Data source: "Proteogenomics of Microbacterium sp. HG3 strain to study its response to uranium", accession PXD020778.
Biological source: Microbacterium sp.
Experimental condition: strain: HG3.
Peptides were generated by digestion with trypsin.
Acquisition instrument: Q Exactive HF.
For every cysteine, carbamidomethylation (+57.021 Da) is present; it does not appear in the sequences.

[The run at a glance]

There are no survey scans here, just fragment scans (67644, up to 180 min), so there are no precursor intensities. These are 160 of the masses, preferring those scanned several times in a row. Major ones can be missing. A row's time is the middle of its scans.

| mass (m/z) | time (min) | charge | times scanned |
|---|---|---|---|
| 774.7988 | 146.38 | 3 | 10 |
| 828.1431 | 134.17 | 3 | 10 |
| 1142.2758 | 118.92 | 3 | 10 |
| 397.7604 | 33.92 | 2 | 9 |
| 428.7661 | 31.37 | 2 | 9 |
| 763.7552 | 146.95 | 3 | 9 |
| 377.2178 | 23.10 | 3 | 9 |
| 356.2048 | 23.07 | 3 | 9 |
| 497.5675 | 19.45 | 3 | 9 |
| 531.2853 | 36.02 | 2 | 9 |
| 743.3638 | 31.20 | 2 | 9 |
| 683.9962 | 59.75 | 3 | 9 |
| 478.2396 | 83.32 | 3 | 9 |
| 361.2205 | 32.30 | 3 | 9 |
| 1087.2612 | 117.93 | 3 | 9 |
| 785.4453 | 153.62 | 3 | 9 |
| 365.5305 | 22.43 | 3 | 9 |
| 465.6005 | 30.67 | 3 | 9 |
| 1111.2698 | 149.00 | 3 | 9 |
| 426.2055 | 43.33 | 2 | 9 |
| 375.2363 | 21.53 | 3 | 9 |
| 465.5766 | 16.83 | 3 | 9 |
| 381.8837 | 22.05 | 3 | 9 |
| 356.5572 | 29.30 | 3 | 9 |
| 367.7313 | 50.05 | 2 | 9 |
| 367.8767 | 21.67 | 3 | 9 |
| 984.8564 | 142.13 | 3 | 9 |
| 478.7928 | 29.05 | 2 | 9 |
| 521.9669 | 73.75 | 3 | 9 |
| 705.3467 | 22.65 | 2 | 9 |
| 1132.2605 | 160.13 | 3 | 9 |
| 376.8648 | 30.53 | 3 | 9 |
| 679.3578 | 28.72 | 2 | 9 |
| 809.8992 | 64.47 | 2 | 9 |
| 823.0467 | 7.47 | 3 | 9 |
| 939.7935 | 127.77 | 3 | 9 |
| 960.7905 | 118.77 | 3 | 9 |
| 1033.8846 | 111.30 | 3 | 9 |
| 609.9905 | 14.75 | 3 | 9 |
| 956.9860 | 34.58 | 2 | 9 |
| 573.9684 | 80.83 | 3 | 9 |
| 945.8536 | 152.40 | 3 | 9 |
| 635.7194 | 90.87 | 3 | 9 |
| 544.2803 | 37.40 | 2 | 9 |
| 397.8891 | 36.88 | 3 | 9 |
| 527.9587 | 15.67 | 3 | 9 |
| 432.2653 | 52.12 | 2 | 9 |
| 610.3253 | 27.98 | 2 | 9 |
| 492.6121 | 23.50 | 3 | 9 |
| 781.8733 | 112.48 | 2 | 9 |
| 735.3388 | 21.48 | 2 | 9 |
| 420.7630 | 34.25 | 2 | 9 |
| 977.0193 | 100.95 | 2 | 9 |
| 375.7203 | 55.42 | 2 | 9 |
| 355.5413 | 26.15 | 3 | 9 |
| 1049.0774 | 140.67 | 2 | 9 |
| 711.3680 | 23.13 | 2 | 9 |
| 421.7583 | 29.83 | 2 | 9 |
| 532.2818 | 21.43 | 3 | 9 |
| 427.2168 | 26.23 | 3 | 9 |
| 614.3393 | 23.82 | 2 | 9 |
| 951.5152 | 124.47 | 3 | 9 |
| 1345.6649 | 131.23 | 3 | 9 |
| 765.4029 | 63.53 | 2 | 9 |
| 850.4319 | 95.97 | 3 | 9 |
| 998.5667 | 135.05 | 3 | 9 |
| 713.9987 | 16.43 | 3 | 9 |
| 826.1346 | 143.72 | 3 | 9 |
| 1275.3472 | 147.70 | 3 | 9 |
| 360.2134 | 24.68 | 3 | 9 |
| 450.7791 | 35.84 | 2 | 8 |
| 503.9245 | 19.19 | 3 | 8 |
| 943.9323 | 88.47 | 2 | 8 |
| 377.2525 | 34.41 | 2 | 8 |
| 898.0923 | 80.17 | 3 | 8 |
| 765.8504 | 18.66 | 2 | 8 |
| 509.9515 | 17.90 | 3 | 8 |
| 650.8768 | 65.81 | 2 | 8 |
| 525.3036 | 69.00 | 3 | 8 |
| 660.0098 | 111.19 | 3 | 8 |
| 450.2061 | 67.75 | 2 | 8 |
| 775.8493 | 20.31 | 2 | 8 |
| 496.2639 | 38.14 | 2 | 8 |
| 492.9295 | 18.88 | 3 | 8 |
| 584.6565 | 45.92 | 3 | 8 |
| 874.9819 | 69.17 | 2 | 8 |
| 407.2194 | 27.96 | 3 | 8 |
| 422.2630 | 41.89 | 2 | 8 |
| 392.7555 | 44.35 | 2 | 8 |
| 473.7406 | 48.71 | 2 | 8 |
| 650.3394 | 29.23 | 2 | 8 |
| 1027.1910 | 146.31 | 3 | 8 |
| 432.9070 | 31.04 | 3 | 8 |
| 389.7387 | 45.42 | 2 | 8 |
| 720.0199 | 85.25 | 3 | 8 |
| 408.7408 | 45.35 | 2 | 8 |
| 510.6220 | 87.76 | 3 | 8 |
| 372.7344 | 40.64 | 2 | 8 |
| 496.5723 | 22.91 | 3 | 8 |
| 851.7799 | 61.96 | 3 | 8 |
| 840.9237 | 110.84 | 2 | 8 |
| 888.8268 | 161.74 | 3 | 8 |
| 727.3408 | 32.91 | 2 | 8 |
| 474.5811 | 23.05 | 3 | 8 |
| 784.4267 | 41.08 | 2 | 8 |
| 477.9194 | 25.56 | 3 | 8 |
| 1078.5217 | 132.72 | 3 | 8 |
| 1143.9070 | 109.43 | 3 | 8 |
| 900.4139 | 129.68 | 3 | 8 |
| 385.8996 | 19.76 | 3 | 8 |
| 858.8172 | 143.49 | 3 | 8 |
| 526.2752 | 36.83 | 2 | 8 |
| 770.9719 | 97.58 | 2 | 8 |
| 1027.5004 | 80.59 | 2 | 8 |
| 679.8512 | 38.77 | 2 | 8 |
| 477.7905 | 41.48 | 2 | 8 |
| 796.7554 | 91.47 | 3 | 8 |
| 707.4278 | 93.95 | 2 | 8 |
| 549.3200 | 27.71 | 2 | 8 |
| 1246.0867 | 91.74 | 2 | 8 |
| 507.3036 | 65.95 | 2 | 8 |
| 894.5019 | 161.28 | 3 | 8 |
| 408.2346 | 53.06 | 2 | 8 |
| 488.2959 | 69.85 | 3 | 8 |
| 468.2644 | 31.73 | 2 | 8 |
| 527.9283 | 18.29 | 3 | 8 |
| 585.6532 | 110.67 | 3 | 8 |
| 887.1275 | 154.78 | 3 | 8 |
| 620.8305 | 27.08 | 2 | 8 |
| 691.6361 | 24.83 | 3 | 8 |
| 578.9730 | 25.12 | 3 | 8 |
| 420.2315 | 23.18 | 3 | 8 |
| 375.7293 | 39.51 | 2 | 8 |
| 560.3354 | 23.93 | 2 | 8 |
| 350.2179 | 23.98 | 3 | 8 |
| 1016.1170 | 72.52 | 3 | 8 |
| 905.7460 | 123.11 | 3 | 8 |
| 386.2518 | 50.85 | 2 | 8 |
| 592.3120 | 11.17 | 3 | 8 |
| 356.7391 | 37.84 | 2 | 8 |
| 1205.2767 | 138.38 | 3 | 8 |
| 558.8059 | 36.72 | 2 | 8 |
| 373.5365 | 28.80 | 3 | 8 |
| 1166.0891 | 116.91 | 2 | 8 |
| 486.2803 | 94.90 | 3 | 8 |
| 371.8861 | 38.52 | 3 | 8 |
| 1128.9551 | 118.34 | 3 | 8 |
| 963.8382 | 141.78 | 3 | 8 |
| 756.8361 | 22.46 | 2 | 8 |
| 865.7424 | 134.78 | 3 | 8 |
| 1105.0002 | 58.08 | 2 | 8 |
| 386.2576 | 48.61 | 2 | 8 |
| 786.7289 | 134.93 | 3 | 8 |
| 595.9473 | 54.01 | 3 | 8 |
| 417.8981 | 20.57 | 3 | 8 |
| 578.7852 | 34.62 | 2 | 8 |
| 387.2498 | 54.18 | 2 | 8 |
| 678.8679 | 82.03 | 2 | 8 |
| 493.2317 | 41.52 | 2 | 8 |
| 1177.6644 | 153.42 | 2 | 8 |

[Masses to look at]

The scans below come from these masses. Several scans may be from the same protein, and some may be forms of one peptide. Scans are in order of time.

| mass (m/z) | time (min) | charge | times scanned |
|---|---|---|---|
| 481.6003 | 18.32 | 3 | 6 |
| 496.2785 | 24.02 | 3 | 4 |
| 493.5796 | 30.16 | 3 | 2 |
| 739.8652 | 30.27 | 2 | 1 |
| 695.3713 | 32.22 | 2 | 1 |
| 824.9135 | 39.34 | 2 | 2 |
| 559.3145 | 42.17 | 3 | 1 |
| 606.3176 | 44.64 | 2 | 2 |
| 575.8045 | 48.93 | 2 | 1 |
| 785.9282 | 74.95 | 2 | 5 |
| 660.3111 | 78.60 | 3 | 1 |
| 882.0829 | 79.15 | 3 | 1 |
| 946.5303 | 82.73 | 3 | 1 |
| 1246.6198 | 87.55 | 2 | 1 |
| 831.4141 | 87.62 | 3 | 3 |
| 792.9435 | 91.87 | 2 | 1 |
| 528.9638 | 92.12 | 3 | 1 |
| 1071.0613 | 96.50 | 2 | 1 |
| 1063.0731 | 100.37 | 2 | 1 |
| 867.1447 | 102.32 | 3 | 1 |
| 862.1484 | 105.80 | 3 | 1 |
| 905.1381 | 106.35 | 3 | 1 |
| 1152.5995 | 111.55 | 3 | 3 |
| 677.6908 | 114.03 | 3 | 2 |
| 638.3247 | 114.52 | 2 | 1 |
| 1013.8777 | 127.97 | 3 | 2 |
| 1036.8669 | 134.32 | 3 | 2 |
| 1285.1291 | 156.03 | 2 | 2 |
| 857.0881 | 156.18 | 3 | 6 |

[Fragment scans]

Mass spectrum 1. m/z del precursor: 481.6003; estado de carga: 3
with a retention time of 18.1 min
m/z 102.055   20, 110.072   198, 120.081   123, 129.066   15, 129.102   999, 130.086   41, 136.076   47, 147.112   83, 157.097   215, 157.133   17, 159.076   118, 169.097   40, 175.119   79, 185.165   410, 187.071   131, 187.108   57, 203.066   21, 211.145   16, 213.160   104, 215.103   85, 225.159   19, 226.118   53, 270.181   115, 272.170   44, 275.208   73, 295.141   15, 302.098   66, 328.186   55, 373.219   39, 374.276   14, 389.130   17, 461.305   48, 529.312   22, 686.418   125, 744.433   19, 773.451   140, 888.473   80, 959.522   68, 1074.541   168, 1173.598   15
Fragment annotation:
- 147.11: y1
- 275.21: y2
- 374.28: y3
- 461.31: y4
- 686.42: y6
- 773.45: y7
- 888.47: y8
- 959.52: y9
- 1074.54: y10
- 1173.60: y11
- 157.10: b2
- 270.18: b3
- 130.09: y1-NH3
- 129.10: a2
- 159.08: internal DA-CO
- 169.10: internal SV-H2O
- 185.17: internal VL-CO
- 187.07: internal DA
- 187.11: internal SV
- 203.07: internal DS
- 213.16: internal VL
- 215.10: internal VD
- 226.12: internal PQ
- 302.10: internal DAD
- 328.19: internal LVD
- 389.13: internal DADS
Best candidate: GVLVDADSPQSVKK
How sure: near certain, 99%

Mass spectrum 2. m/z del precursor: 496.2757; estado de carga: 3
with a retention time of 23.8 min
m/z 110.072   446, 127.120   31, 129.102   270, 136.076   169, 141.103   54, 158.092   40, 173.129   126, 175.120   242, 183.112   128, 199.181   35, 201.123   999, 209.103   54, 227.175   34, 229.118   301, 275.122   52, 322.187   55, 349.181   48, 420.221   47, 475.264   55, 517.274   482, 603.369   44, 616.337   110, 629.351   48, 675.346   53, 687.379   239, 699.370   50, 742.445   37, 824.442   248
Fragment annotation:
- 175.12: y1
- 349.18: y3
- 420.22: y4
- 517.27: y5
- 616.34: y6
- 687.38: y7
- 824.44: y8
- 229.12: b2
- 158.09: y1-NH3
- 201.12: a2
- 199.18: internal LI-CO
- 209.10: internal AH
- 227.18: internal LI
- 322.19: internal LAH
- 110.07: imm. H
Best candidate: DLILAHHAVPASSR
How sure: near certain, 99%

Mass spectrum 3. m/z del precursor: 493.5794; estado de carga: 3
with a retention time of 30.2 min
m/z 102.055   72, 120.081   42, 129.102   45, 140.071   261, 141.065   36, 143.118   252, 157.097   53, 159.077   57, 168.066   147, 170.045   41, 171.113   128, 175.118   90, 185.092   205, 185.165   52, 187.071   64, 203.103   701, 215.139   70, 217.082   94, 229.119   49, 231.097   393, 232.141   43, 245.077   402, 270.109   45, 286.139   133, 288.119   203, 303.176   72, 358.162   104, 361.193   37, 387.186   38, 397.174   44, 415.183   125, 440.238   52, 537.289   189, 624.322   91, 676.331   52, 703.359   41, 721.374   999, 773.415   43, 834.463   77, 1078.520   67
Fragment annotation:
- 175.12: y1
- 232.14: y2
- 303.18: y3
- 440.24: y4
- 537.29: y5
- 624.32: y6
- 721.37: y7
- 361.19: y7(2+)
- 834.46: y8
- 1078.52: y10
- 231.10: b2
- 288.12: b3
- 703.36: y7-H2O
- 270.11: b3-H2O
- 203.10: a2
- 143.12: internal GI-CO
- 157.10: internal PS-CO
- 159.08: internal EG-CO
- 171.11: internal GI
- 185.09: internal PS
- 187.07: internal EG
- 217.08: internal DE-CO
- 229.12: internal ID
- 245.08: internal DE
- 286.14: internal GID
- 358.16: internal IDE
- 415.18: internal EGID
- 102.06: imm. E
Best candidate: TEGIDELPSPHAGR
How sure: near certain, 99%

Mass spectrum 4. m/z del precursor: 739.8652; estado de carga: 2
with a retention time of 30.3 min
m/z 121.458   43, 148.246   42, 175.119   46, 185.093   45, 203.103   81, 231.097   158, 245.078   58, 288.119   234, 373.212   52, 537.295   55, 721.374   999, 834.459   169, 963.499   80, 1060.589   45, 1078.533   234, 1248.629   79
Same neutral mass as scan 3, in a different charge state and at about the same time. Recurring here: scan 3's b2, b3, y1, y5, y7, y8 and y10.
Fragment annotation:
- 175.12: y1
- 537.30: y5
- 721.37: y7
- 834.46: y8
- 963.50: y9
- 1078.53: y10
- 1248.63: y12
- 231.10: b2
- 288.12: b3
- 203.10: a2
- 185.09: internal PS
- 245.08: internal DE
Best candidate: TEGIDELPSPHAGR
How sure: near certain, 99%

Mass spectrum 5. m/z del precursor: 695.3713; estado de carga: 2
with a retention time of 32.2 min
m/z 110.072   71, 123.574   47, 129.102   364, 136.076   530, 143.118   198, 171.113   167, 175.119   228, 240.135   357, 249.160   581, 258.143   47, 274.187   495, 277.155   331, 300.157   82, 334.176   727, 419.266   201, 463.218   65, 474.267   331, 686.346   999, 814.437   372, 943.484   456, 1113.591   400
Fragment annotation:
- 175.12: y1
- 274.19: y2
- 474.27: y4
- 686.35: y6
- 814.44: y7
- 943.48: y8
- 1113.59: y10
- 277.16: b2
- 334.18: b3
- 249.16: a2
- 143.12: internal GI-CO
- 171.11: internal GI
- 240.14: internal EK-H2O
- 258.14: internal EK
- 300.16: internal GIE
- 463.22: internal YGIE
- 136.08: imm. Y
Best candidate: LYGIEKPDAEVR
How sure: near certain, 99%

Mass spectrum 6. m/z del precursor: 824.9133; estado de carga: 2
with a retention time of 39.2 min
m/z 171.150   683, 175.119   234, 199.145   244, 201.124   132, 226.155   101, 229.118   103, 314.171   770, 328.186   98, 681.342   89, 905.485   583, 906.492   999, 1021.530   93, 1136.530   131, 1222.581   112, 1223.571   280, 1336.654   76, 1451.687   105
Fragment annotation:
- 175.12: y1
- 905.49: y8
- 1222.58: y11
- 199.15: b2
- 314.17: b3
- 171.15: a2
- 201.12: internal LS
- 226.16: internal PK
- 229.12: internal DL
- 328.19: internal VDL
Best candidate: VVDLSDDPKASAFER
How sure: very likely, 90%

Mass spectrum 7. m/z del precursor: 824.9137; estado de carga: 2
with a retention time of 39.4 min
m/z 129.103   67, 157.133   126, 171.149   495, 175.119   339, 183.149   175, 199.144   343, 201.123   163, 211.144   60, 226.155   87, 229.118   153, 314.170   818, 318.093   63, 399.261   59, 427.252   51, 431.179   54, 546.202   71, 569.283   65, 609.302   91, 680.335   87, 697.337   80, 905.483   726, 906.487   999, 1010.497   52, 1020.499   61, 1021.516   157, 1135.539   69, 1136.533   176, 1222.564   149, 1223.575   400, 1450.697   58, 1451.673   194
The same precursor as scan 6 and at about the same time. Shared peaks include scan 6's b2, b3, y1, y8 and y11.
Fragment annotation:
- 175.12: y1
- 609.30: y5
- 680.34: y6
- 905.48: y8
- 1020.50: y9
- 1135.54: y10
- 1222.56: y11
- 1450.70: y13
- 199.14: b2
- 314.17: b3
- 427.25: b4
- 171.15: a2
- 399.26: a4
- 201.12: internal LS
- 226.16: internal PK
- 229.12: internal DL
- 318.09: internal SDD
- 431.18: internal DLSD
Best candidate: VVDLSDDPKASAFER
How sure: near certain, 99%

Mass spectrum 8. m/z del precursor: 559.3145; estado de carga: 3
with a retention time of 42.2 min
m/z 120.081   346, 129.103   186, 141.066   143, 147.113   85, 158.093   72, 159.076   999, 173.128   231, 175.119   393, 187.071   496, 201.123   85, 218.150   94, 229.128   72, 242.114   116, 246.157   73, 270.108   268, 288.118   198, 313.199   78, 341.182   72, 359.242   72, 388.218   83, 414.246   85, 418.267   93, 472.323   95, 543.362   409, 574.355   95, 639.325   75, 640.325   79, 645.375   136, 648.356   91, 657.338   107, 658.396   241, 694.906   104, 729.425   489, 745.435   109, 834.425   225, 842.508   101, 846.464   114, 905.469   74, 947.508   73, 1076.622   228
Fragment annotation:
- 175.12: y1
- 246.16: y2
- 359.24: y3
- 472.32: y4
- 543.36: y5
- 658.40: y6
- 729.43: y7
- 842.51: y8
- 1076.62: y10
- 645.38: y12(2+)
- 694.91: y13(2+)
- 745.44: y14(2+)
- 187.07: b2
- 288.12: b3
- 834.43: b8
- 947.51: b9
- 158.09: y1-NH3
- 229.13: y2-NH3
- 270.11: b3-H2O
- 159.08: a2
- 173.13: internal TV-CO
- 201.12: internal TV
- 313.20: internal VGR
- 414.25: internal TVGR
Best candidate: DATVGRPHIADALIAR
How sure: near certain, 99%

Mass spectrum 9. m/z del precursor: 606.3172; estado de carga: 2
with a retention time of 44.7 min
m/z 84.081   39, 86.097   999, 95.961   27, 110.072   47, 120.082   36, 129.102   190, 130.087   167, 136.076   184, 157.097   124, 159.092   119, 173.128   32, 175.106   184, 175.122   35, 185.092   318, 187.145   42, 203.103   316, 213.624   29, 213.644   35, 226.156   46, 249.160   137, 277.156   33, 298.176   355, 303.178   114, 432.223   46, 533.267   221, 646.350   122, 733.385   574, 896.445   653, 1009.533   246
Fragment annotation:
- 175.12: y1
- 303.18: y3
- 432.22: y4
- 533.27: y5
- 646.35: y6
- 733.39: y7
- 896.45: y8
- 1009.53: y9
- 203.10: b2
- 185.09: b2-H2O
- 298.18: b3-H2O
- 175.11: a2
- 249.16: internal IY-CO
- 277.16: internal IY
- 86.10: imm. L/I
- 136.08: imm. Y
Best candidate: TTIYSITEAGR
How sure: near certain, 99%

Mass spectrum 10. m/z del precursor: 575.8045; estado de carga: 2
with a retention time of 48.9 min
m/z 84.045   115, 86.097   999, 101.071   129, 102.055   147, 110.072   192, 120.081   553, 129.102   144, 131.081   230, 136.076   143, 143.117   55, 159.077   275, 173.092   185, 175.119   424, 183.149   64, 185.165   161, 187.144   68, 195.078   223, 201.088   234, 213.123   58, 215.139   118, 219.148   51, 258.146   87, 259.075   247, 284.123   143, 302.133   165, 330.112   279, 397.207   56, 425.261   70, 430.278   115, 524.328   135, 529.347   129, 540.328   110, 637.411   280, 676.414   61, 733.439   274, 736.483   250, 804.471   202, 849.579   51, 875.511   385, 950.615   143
Fragment annotation:
- 175.12: y1
- 430.28: y4
- 529.35: y5
- 676.41: y6
- 733.44: y7
- 804.47: y8
- 875.51: y9
- 259.08: b2-NH3
- 330.11: b3-NH3
- 101.07: a1
- 84.05: imm. Q-NH3
- 86.10: imm. L/I
- 120.08: imm. F
Best candidate: QM[+15.9949]AAGFVAALR
How sure: near certain, 99%

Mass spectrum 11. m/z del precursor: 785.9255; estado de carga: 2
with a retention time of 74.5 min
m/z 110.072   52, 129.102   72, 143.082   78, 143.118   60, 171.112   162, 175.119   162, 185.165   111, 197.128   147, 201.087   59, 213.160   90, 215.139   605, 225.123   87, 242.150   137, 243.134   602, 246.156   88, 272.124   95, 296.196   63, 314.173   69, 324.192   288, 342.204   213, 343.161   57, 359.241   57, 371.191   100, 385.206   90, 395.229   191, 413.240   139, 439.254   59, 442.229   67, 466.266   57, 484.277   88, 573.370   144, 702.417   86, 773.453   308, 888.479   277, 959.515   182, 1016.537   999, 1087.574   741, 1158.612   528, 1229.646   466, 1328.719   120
Fragment annotation:
- 175.12: y1
- 246.16: y2
- 359.24: y3
- 573.37: y5
- 702.42: y6
- 773.45: y7
- 888.48: y8
- 959.52: y9
- 1016.54: y10
- 1087.57: y11
- 1158.61: y12
- 1229.65: y13
- 1328.72: y14
- 243.13: b2
- 342.20: b3
- 413.24: b4
- 484.28: b5
- 225.12: b2-H2O
- 324.19: b3-H2O
- 395.23: b4-H2O
- 466.27: b5-H2O
- 215.14: a2
- 143.08: internal AA
- 143.12: internal VA-CO
- 171.11: internal VA
- 185.17: internal IV-CO
- 201.09: internal AE
- 213.16: internal IV
- 242.15: internal VAA
Best candidate: EIVAAAGADAETLLAR
How sure: near certain, 99%

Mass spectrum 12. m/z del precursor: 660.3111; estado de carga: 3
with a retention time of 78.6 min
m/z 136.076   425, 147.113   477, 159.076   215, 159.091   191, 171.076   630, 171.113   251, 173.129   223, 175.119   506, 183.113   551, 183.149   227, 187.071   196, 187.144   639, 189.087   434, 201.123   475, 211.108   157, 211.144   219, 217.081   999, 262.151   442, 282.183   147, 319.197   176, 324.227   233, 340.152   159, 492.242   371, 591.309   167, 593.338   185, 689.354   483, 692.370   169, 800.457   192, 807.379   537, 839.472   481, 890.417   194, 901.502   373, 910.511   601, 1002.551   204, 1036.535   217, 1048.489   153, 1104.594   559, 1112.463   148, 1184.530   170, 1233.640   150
Fragment annotation:
- 175.12: y1
- 593.34: y5
- 839.47: y7
- 910.51: y8
- 1104.59: y10
- 1233.64: y11
- 217.08: b2
- 189.09: a2
Best candidate: TDADDDIEGHAFVFTIGR
How sure: very likely, 90%

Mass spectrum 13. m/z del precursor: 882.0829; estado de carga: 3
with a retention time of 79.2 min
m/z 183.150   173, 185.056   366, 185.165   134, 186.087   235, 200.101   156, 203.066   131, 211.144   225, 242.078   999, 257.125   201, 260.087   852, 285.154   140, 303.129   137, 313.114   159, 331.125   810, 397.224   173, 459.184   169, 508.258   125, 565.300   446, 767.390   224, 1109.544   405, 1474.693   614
Fragment annotation: no ion series assigned
Best candidate: no peptide assigned

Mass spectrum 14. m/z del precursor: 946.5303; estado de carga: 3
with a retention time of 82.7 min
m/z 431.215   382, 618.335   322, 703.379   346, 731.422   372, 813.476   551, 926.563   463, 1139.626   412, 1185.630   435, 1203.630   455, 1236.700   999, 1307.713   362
Fragment annotation:
- 813.48: y7
- 926.56: y8
- 1185.63: y11
- 618.34: b7
- 731.42: b8
- 1139.63: b12-NH3
Best candidate: GVAGPVHLNLPTREPLSGDLPSIELVR at M+1
How sure: toss-up, 60%

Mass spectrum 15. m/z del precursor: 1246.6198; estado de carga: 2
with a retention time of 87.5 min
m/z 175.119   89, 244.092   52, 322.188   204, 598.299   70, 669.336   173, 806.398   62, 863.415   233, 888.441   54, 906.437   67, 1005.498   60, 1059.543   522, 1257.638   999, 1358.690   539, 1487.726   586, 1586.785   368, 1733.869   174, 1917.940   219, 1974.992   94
Fragment annotation:
- 175.12: y1
- 322.19: y2
- 598.30: y4
- 669.34: y5
- 806.40: y6
- 863.42: y7
- 1059.54: y9
- 1257.64: y11
- 1358.69: y12
- 1487.73: y13
- 1586.79: y14
- 1733.87: y15
- 1917.94: y17
- 1974.99: y18
- 906.44: b9
- 1005.50: b10
- 244.09: internal GEG
Best candidate: IAFGEGPSFVETPTPVGHAFEFR
How sure: near certain, 99%

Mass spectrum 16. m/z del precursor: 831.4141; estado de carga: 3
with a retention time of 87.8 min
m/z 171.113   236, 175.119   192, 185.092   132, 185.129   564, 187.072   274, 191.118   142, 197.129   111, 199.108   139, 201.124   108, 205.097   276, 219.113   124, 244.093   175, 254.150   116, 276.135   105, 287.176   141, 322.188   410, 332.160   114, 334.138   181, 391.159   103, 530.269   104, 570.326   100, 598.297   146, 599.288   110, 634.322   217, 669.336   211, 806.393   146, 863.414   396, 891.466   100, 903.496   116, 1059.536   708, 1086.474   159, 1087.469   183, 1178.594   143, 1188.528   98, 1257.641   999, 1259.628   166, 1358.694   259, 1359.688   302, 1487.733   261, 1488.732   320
The same neutral mass as scan 15, at another charge and at about the same time. Recurring here: that scan's y4, y5, y6, y7, y9, y11, y12 and y13.
Fragment annotation:
- 175.12: y1
- 322.19: y2
- 598.30: y4
- 669.34: y5
- 806.39: y6
- 863.41: y7
- 1059.54: y9
- 530.27: y9(2+)
- 1257.64: y11
- 1358.69: y12
- 1487.73: y13
- 185.13: b2
- 171.11: internal TP-CO
- 185.09: internal PS
- 187.07: internal GE
- 191.12: internal AF-CO
- 197.13: internal PV
- 199.11: internal TP
- 205.10: internal FG
- 219.11: internal AF
- 244.09: internal GEG
- 254.15: internal PVG
- 276.14: internal AFG
- 332.16: internal PSF
- 334.14: internal FGE
- 391.16: internal FGEG
- 1359.69: y12 13C
- 1488.73: y13 13C
Best candidate: IAFGEGPSFVETPTPVGHAFEFR
How sure: near certain, 99%

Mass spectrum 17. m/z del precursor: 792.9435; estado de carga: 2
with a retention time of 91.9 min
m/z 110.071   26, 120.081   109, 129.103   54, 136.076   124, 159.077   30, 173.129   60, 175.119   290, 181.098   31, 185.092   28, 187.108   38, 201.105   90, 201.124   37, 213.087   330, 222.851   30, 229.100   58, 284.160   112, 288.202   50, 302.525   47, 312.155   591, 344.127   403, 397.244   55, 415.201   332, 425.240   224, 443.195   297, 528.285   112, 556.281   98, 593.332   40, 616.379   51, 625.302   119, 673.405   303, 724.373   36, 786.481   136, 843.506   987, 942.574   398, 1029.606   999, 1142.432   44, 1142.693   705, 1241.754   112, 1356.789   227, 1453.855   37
Fragment annotation:
- 175.12: y1
- 288.20: y2
- 616.38: y6
- 673.41: y7
- 786.48: y8
- 843.51: y9
- 942.57: y10
- 1029.61: y11
- 1142.69: y12
- 1241.75: y13
- 1356.79: y14
- 1453.86: y15
- 229.10: b2
- 344.13: b3
- 443.20: b4
- 556.28: b5
- 625.30: b6-H2O
- 724.37: b7-H2O
- 201.11: a2
- 415.20: a4
- 528.29: a5
- 159.08: internal GT
- 173.13: internal LS-CO
- 185.09: internal PD-CO
- 187.11: internal SV
- 201.12: internal LS
- 213.09: internal PD
- 312.16: internal PDV
- 425.24: internal PDVL
Best candidate: MPDVLSVGLGGGTIIR
How sure: near certain, 99%

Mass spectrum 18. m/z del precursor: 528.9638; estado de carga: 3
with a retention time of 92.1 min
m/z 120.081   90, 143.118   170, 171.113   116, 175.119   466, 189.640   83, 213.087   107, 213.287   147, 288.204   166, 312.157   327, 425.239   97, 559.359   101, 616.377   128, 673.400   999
Same neutral mass as scan 17, at another charge and at about the same time. The peaks in common include scan 17's y1, y2, y6 and y7.
Fragment annotation:
- 175.12: y1
- 288.20: y2
- 559.36: y5
- 616.38: y6
- 673.40: y7
- 143.12: internal GL-CO
- 171.11: internal GL
- 213.09: internal PD
- 312.16: internal PDV
- 425.24: internal PDVL
Best candidate: MPDVLSVGLGGGTIIR
How sure: very likely, 90%

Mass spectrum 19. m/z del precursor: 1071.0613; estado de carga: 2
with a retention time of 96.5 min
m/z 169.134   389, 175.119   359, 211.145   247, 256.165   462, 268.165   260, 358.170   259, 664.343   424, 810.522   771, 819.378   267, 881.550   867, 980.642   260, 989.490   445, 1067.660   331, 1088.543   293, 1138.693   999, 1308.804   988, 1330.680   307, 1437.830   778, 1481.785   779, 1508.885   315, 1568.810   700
Fragment annotation:
- 175.12: y1
- 810.52: y7
- 1067.66: y10
- 1138.69: y11
- 1308.80: y13
- 1508.89: y15
- 211.15: internal PI
- 268.17: internal VAP
- 358.17: internal QQT
Best candidate: QM[+15.9949]QQTAEGLASVAPILQLAR
How sure: very likely, 90%

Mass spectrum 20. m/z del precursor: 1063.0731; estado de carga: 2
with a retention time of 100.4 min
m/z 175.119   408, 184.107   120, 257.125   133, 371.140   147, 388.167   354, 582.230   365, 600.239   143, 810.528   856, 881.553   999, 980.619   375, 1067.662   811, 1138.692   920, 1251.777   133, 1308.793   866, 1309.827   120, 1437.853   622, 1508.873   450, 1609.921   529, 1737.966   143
Compared with scan 19, the neutral mass is about 15.98 Da lighter. Shared peaks include that scan's y1, y7, y10, y11, y13 and y15.
Fragment annotation:
- 175.12: y1
- 810.53: y7
- 881.55: y8
- 980.62: y9
- 1067.66: y10
- 1138.69: y11
- 1251.78: y12
- 1308.79: y13
- 1437.85: y14
- 1508.87: y15
- 1609.92: y16
- 1737.97: y17
- 388.17: b3
- 371.14: b3-NH3
- 600.24: b5-NH3
- 257.13: internal QQ
Best candidate: QMQQTAEGLASVAPILQLAR
How sure: near certain, 99%

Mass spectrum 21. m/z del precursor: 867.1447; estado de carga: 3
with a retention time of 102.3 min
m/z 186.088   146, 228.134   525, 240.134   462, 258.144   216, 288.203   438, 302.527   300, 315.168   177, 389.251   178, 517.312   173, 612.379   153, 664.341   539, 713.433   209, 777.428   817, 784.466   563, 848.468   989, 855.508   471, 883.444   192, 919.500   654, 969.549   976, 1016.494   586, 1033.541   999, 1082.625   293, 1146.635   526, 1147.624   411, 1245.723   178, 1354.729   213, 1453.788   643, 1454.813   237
Fragment annotation:
- 288.20: y2
- 389.25: y3
- 517.31: y4
- 664.34: y5
- 777.43: y6
- 848.47: y7
- 919.50: y8
- 1033.54: y9
- 1146.64: y10
- 1245.72: y11
- 258.14: b3
- 1354.73: b13
- 1453.79: b14
- 713.43: y6-CH4SO
- 784.47: y7-CH4SO
- 855.51: y8-CH4SO
- 969.55: y9-CH4SO
- 1082.63: y10-CH4SO
- 240.13: b3-H2O
- 1147.62: b22-H2O(2+)
- 186.09: internal NA
- 228.13: internal LN
- 315.17: internal GSLG
Best candidate: IGSLGLLERENATVLNAALM[+15.9949]QTLR
How sure: very likely, 90%

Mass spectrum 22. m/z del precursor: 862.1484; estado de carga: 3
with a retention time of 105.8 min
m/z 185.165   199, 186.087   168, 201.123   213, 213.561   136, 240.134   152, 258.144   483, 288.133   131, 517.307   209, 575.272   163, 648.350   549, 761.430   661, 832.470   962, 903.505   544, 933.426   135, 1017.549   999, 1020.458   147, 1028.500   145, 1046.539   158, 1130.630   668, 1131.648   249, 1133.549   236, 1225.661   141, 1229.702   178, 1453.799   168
Fragment annotation:
- 517.31: y4
- 648.35: y5
- 761.43: y6
- 832.47: y7
- 903.51: y8
- 1017.55: y9
- 1130.63: y10
- 1229.70: y11
- 258.14: b3
- 1453.80: b14
- 240.13: b3-H2O
- 186.09: internal NA
- 201.12: internal SL
Best candidate: IGSLGLLERENATVLNAALMQTLR at M+1
How sure: very likely, 90%

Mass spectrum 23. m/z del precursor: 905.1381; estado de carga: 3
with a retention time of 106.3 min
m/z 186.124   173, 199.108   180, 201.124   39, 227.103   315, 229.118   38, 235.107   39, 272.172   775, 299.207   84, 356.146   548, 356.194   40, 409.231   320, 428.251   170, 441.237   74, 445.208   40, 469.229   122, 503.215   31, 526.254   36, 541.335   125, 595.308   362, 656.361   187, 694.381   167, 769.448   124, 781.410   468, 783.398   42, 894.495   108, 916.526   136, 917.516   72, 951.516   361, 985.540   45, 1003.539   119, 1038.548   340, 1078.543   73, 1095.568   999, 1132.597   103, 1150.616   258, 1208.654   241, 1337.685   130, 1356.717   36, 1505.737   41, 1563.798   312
Fragment annotation:
- 272.17: y2
- 409.23: y3
- 595.31: y4
- 694.38: y5
- 781.41: y6
- 894.50: y7
- 951.52: y8
- 1038.55: y9
- 1095.57: y10
- 1208.65: y11
- 1337.69: y12
- 1563.80: y14
- 299.21: b3
- 428.25: b4
- 541.34: b5
- 656.36: b6
- 769.45: b7
- 1003.54: b9
- 1150.62: b10
- 1505.74: b13
- 1078.54: y10-NH3
- 985.54: b9-H2O
- 1132.60: b10-H2O
- 186.12: internal GK
- 199.11: internal PE-CO
- 201.12: internal LS
- 227.10: internal PE
- 229.12: internal LD
- 235.11: internal FS
- 356.15: internal PEE
- 469.23: internal PEEI
- 503.22: internal FPEE
- 526.25: internal PEEIG
Best candidate: LGKELDLFSFPEEIGSGLSVWHPR
How sure: near certain, 99%

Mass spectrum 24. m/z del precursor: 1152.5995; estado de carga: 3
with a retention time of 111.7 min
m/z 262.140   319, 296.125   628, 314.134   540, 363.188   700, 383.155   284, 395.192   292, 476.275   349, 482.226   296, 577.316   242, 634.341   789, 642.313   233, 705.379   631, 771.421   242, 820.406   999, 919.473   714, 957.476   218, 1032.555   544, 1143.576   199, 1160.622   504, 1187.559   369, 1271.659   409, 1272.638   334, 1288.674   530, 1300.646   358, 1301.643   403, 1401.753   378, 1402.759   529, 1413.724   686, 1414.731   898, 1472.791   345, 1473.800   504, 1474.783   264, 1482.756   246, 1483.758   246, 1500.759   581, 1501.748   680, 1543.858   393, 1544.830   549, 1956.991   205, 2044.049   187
Fragment annotation:
- 262.14: y2
- 363.19: y3
- 476.28: y4
- 577.32: y5
- 634.34: y6
- 705.38: y7
- 820.41: y8
- 919.47: y9
- 1032.56: y10
- 1160.62: y11
- 1288.67: y12
- 1401.75: y13
- 1472.79: y14
- 1543.86: y15
- 957.48: b9
- 1187.56: b11
- 1300.65: b12
- 1413.72: b13
- 1500.76: b14
- 1143.58: y11-NH3
- 1271.66: y12-NH3
- 642.31: b12-NH3(2+)
- 1482.76: b14-H2O
- 1272.64: a12
- 296.13: internal SPE-H2O
- 314.13: internal SPE
- 1301.64: b12 13C
- 1402.76: y13 13C
- 1414.73: b13 13C
- 1473.80: y14 13C
- 1483.76: b14-H2O 13C
Best candidate: IANSQEKDATELISPESVAALQQLVDAGTLTDK
How sure: near certain, 99%

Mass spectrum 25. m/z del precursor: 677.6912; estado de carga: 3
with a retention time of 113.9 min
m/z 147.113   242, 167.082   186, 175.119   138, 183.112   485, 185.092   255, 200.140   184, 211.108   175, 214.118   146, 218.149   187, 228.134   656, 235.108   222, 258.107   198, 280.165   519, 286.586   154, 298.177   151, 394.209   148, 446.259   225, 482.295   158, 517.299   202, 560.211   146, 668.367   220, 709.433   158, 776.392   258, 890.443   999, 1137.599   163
Fragment annotation:
- 147.11: y1
- 218.15: y2
- 446.26: y4
- 517.30: y5
- 776.39: y7
- 890.44: y8
- 228.13: b2
- 709.43: b7
- 211.11: b2-NH3
- 394.21: b4-H2O
- 200.14: a2
- 167.08: internal PS-H2O
- 185.09: internal PS
- 214.12: internal VN
- 258.11: internal AAD
- 280.17: internal PSI-H2O
- 298.18: internal PSI
- 482.30: internal PSILA
Best candidate: INPSILAADFVNMQADLAK
How sure: very likely, 90%

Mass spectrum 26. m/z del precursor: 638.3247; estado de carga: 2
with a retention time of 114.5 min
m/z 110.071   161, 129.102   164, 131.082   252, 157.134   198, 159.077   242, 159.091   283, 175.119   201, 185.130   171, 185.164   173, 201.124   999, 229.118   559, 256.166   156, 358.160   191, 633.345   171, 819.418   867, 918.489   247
Fragment annotation:
- 175.12: y1
- 633.35: y5
- 819.42: y6
- 918.49: y7
- 229.12: b2
- 358.16: b3
- 201.12: a2
- 159.09: imm. W
Best candidate: DLEVWMDVLR
How sure: near certain, 99%

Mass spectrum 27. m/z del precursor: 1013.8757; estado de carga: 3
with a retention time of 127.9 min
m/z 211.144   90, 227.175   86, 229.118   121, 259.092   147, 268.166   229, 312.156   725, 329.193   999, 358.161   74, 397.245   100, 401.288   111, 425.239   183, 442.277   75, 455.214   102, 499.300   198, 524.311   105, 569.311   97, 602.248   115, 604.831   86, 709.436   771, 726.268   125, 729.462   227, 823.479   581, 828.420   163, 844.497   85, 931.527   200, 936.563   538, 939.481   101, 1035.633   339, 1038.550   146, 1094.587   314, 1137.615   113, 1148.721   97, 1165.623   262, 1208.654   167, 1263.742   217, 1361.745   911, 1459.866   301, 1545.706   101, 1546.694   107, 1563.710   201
Fragment annotation:
- 401.29: y3
- 729.46: y7
- 844.50: y8
- 931.53: y9
- 1094.59: y10
- 1165.62: y11
- 1361.75: y13
- 939.48: b10
- 1038.55: b11
- 1137.62: b12
- 1208.65: b13
- 268.17: internal PVA
- 358.16: internal VEE
Best candidate: LAGADPATIEVVAVEELPVAYSDGTAVLIR
How sure: very likely, 90%

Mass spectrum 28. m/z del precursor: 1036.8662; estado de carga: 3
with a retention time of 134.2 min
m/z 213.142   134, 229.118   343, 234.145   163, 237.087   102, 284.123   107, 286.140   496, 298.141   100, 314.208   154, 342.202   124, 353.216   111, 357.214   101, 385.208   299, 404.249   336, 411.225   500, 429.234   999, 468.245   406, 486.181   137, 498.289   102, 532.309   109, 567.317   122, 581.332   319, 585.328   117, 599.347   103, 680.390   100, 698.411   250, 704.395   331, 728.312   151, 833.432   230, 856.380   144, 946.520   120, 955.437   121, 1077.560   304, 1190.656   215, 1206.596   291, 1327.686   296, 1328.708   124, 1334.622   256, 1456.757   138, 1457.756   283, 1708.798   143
Fragment annotation:
- 234.15: y2
- 404.25: y4
- 532.31: y5
- 704.40: y7
- 833.43: y8
- 946.52: y9
- 1077.56: y10
- 1190.66: y11
- 1327.69: y12
- 1456.76: y13
- 314.21: b3
- 429.23: b4
- 599.35: b6
- 698.41: b7
- 585.33: y6-H2O
- 411.23: b4-H2O
- 581.33: b6-H2O
- 680.39: b7-H2O
- 229.12: internal ID
- 284.12: internal PAD
- 286.14: internal DIG
- 342.20: internal IID
- 385.21: internal DIGV
- 486.18: internal PADSD
Best candidate: SIIDIGVPADSDLEQVEHIMLETAQGLSK
How sure: near certain, 99%

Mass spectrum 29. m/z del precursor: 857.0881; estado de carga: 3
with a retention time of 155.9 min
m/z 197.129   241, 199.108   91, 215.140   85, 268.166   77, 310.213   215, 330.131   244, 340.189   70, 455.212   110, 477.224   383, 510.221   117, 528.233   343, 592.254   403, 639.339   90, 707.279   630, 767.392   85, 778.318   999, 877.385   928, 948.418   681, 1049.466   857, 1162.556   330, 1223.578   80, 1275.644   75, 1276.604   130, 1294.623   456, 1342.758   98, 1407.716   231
Fragment annotation:
- 477.22: y4
- 592.25: y5
- 707.28: y6
- 778.32: y7
- 877.39: y8
- 948.42: y9
- 1049.47: y10
- 1162.56: y11
- 1275.64: y12
- 330.13: b3
- 528.23: b5
- 1223.58: b12
- 1294.62: b13
- 1407.72: b14
- 510.22: b5-H2O
- 1276.60: b13-H2O
- 197.13: internal IT-H2O
- 199.11: internal PT
- 215.14: internal IT
- 340.19: internal PIE
- 455.21: internal PIED
- 639.34: internal PIEDLA
Best candidate: VDDPTPIEDLAGAIITAVADDCAAR
How sure: near certain, 99%

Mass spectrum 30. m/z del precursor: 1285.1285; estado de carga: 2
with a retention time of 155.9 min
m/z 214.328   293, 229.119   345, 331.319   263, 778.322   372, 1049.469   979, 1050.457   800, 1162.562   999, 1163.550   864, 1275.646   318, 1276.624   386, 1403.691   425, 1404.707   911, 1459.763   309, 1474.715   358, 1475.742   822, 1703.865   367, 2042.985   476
Same neutral mass as scan 29, at another charge and at about the same time. Recurring here: that scan's y7, y10, y11 and y12.
Fragment annotation:
- 778.32: y7
- 1049.47: y10
- 1162.56: y11
- 1275.65: y12
- 1403.69: y14
- 1474.72: y15
- 1276.62: precursor-NH3(2+)
- 229.12: internal DL
Best candidate: VDDPTPIEDLAGAIITAVADDCAAR
How sure: very likely, 90%

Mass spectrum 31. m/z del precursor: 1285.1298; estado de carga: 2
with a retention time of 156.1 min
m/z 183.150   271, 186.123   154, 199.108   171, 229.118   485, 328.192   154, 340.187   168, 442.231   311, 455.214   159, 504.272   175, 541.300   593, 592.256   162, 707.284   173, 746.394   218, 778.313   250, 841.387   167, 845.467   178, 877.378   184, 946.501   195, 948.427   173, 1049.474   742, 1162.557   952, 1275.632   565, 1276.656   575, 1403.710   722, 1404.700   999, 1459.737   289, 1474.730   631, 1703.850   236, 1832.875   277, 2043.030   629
Same neutral mass as scan 29, in a different charge state and at about the same time. The peaks in common include that scan's y5, y6, y7, y8, y9, y10, y11 and y12.
Fragment annotation:
- 592.26: y5
- 707.28: y6
- 778.31: y7
- 877.38: y8
- 948.43: y9
- 1049.47: y10
- 1162.56: y11
- 1275.63: y12
- 1403.71: y14
- 1474.73: y15
- 199.11: internal PT
- 229.12: internal DL
- 340.19: internal PIE
- 455.21: internal PIED
Best candidate: VDDPTPIEDLAGAIITAVADDCAAR
How sure: very likely, 90%

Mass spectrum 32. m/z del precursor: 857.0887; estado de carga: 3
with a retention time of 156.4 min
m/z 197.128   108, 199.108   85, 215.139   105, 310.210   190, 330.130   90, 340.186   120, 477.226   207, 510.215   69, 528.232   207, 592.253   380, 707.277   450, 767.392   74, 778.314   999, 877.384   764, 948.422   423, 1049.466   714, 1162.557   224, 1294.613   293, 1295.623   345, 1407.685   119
Same neutral mass as scan 31, in a different charge state and at about the same time. The peaks in common include scan 31's y5, y6, y7, y8, y9, y10 and y11.
Fragment annotation:
- 477.23: y4
- 592.25: y5
- 707.28: y6
- 778.31: y7
- 877.38: y8
- 948.42: y9
- 1049.47: y10
- 1162.56: y11
- 330.13: b3
- 528.23: b5
- 1294.61: b13
- 1407.69: b14
- 510.22: b5-H2O
- 197.13: internal IT-H2O
- 199.11: internal PT
- 215.14: internal IT
- 340.19: internal PIE
- 1295.62: b13 13C
Best candidate: VDDPTPIEDLAGAIITAVADDCAAR
How sure: very likely, 90%

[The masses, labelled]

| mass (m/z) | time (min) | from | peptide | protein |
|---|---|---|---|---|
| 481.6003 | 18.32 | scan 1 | GVLVDADSPQSVKK | - |
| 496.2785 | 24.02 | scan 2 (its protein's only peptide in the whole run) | DLILAHHAVPASSR | NAD(P)/FAD-dependent oxidoreductase (A0ACD4B9I0) (rests on one peptide) |
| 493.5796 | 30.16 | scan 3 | TEGIDELPSPHAGR | - |
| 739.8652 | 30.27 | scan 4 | TEGIDELPSPHAGR | - |
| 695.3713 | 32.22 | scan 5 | LYGIEKPDAEVR | - |
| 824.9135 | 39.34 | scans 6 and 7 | VVDLSDDPKASAFER | - |
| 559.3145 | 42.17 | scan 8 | DATVGRPHIADALIAR | - |
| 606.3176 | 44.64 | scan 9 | TTIYSITEAGR | - |
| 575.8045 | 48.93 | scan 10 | QM[+15.9949]AAGFVAALR | Hydantoinase/oxoprolinase family protein (A0AAD3X1Y2) |
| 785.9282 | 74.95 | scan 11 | EIVAAAGADAETLLAR | - |
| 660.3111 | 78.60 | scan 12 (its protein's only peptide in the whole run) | TDADDDIEGHAFVFTIGR | L-fuconate dehydratase (A0ACD4B4P4) (rests on one peptide) |
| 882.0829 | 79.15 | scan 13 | not assigned | - |
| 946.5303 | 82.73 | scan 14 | GVAGPVHLNLPTREPLSGDLPSIELVR at M+1 (uncertain) | - |
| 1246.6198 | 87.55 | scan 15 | IAFGEGPSFVETPTPVGHAFEFR | - |
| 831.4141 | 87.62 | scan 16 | IAFGEGPSFVETPTPVGHAFEFR | - |
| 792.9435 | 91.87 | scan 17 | MPDVLSVGLGGGTIIR | Hydantoinase/oxoprolinase family protein (A0AAD3X1Y2) |
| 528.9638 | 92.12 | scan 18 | MPDVLSVGLGGGTIIR | Hydantoinase/oxoprolinase family protein (A0AAD3X1Y2) |
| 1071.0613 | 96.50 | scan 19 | QM[+15.9949]QQTAEGLASVAPILQLAR | - |
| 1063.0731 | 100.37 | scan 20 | QMQQTAEGLASVAPILQLAR | - |
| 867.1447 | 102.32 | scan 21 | IGSLGLLERENATVLNAALM[+15.9949]QTLR | Hydantoinase/oxoprolinase family protein (A0AAD3X1Y2) |
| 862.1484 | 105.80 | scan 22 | IGSLGLLERENATVLNAALMQTLR at M+1 | Hydantoinase/oxoprolinase family protein (A0AAD3X1Y2) |
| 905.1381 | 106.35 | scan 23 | LGKELDLFSFPEEIGSGLSVWHPR | - |
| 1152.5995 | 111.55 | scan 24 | IANSQEKDATELISPESVAALQQLVDAGTLTDK | - |
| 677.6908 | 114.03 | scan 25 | INPSILAADFVNMQADLAK | - |
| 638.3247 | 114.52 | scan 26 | DLEVWMDVLR | Amidase (A0AAD3ZZ35) |
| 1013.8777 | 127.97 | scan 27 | LAGADPATIEVVAVEELPVAYSDGTAVLIR | Hydantoinase/oxoprolinase family protein (A0AAD3X1Y2) |
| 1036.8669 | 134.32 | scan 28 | SIIDIGVPADSDLEQVEHIMLETAQGLSK | - |
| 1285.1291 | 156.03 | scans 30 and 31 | VDDPTPIEDLAGAIITAVADDCAAR | - |
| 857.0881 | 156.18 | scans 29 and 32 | VDDPTPIEDLAGAIITAVADDCAAR | - |

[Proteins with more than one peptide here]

- Scans 10, 17, 18, 21, 22 and 27: 4 peptides of Hydantoinase/oxoprolinase family protein (F6W70_11220, A0AAD3X1Y2, Microbacterium maritypicum). These scans cover residues 186-220, 309-324 and 478-507 of its 516 residues.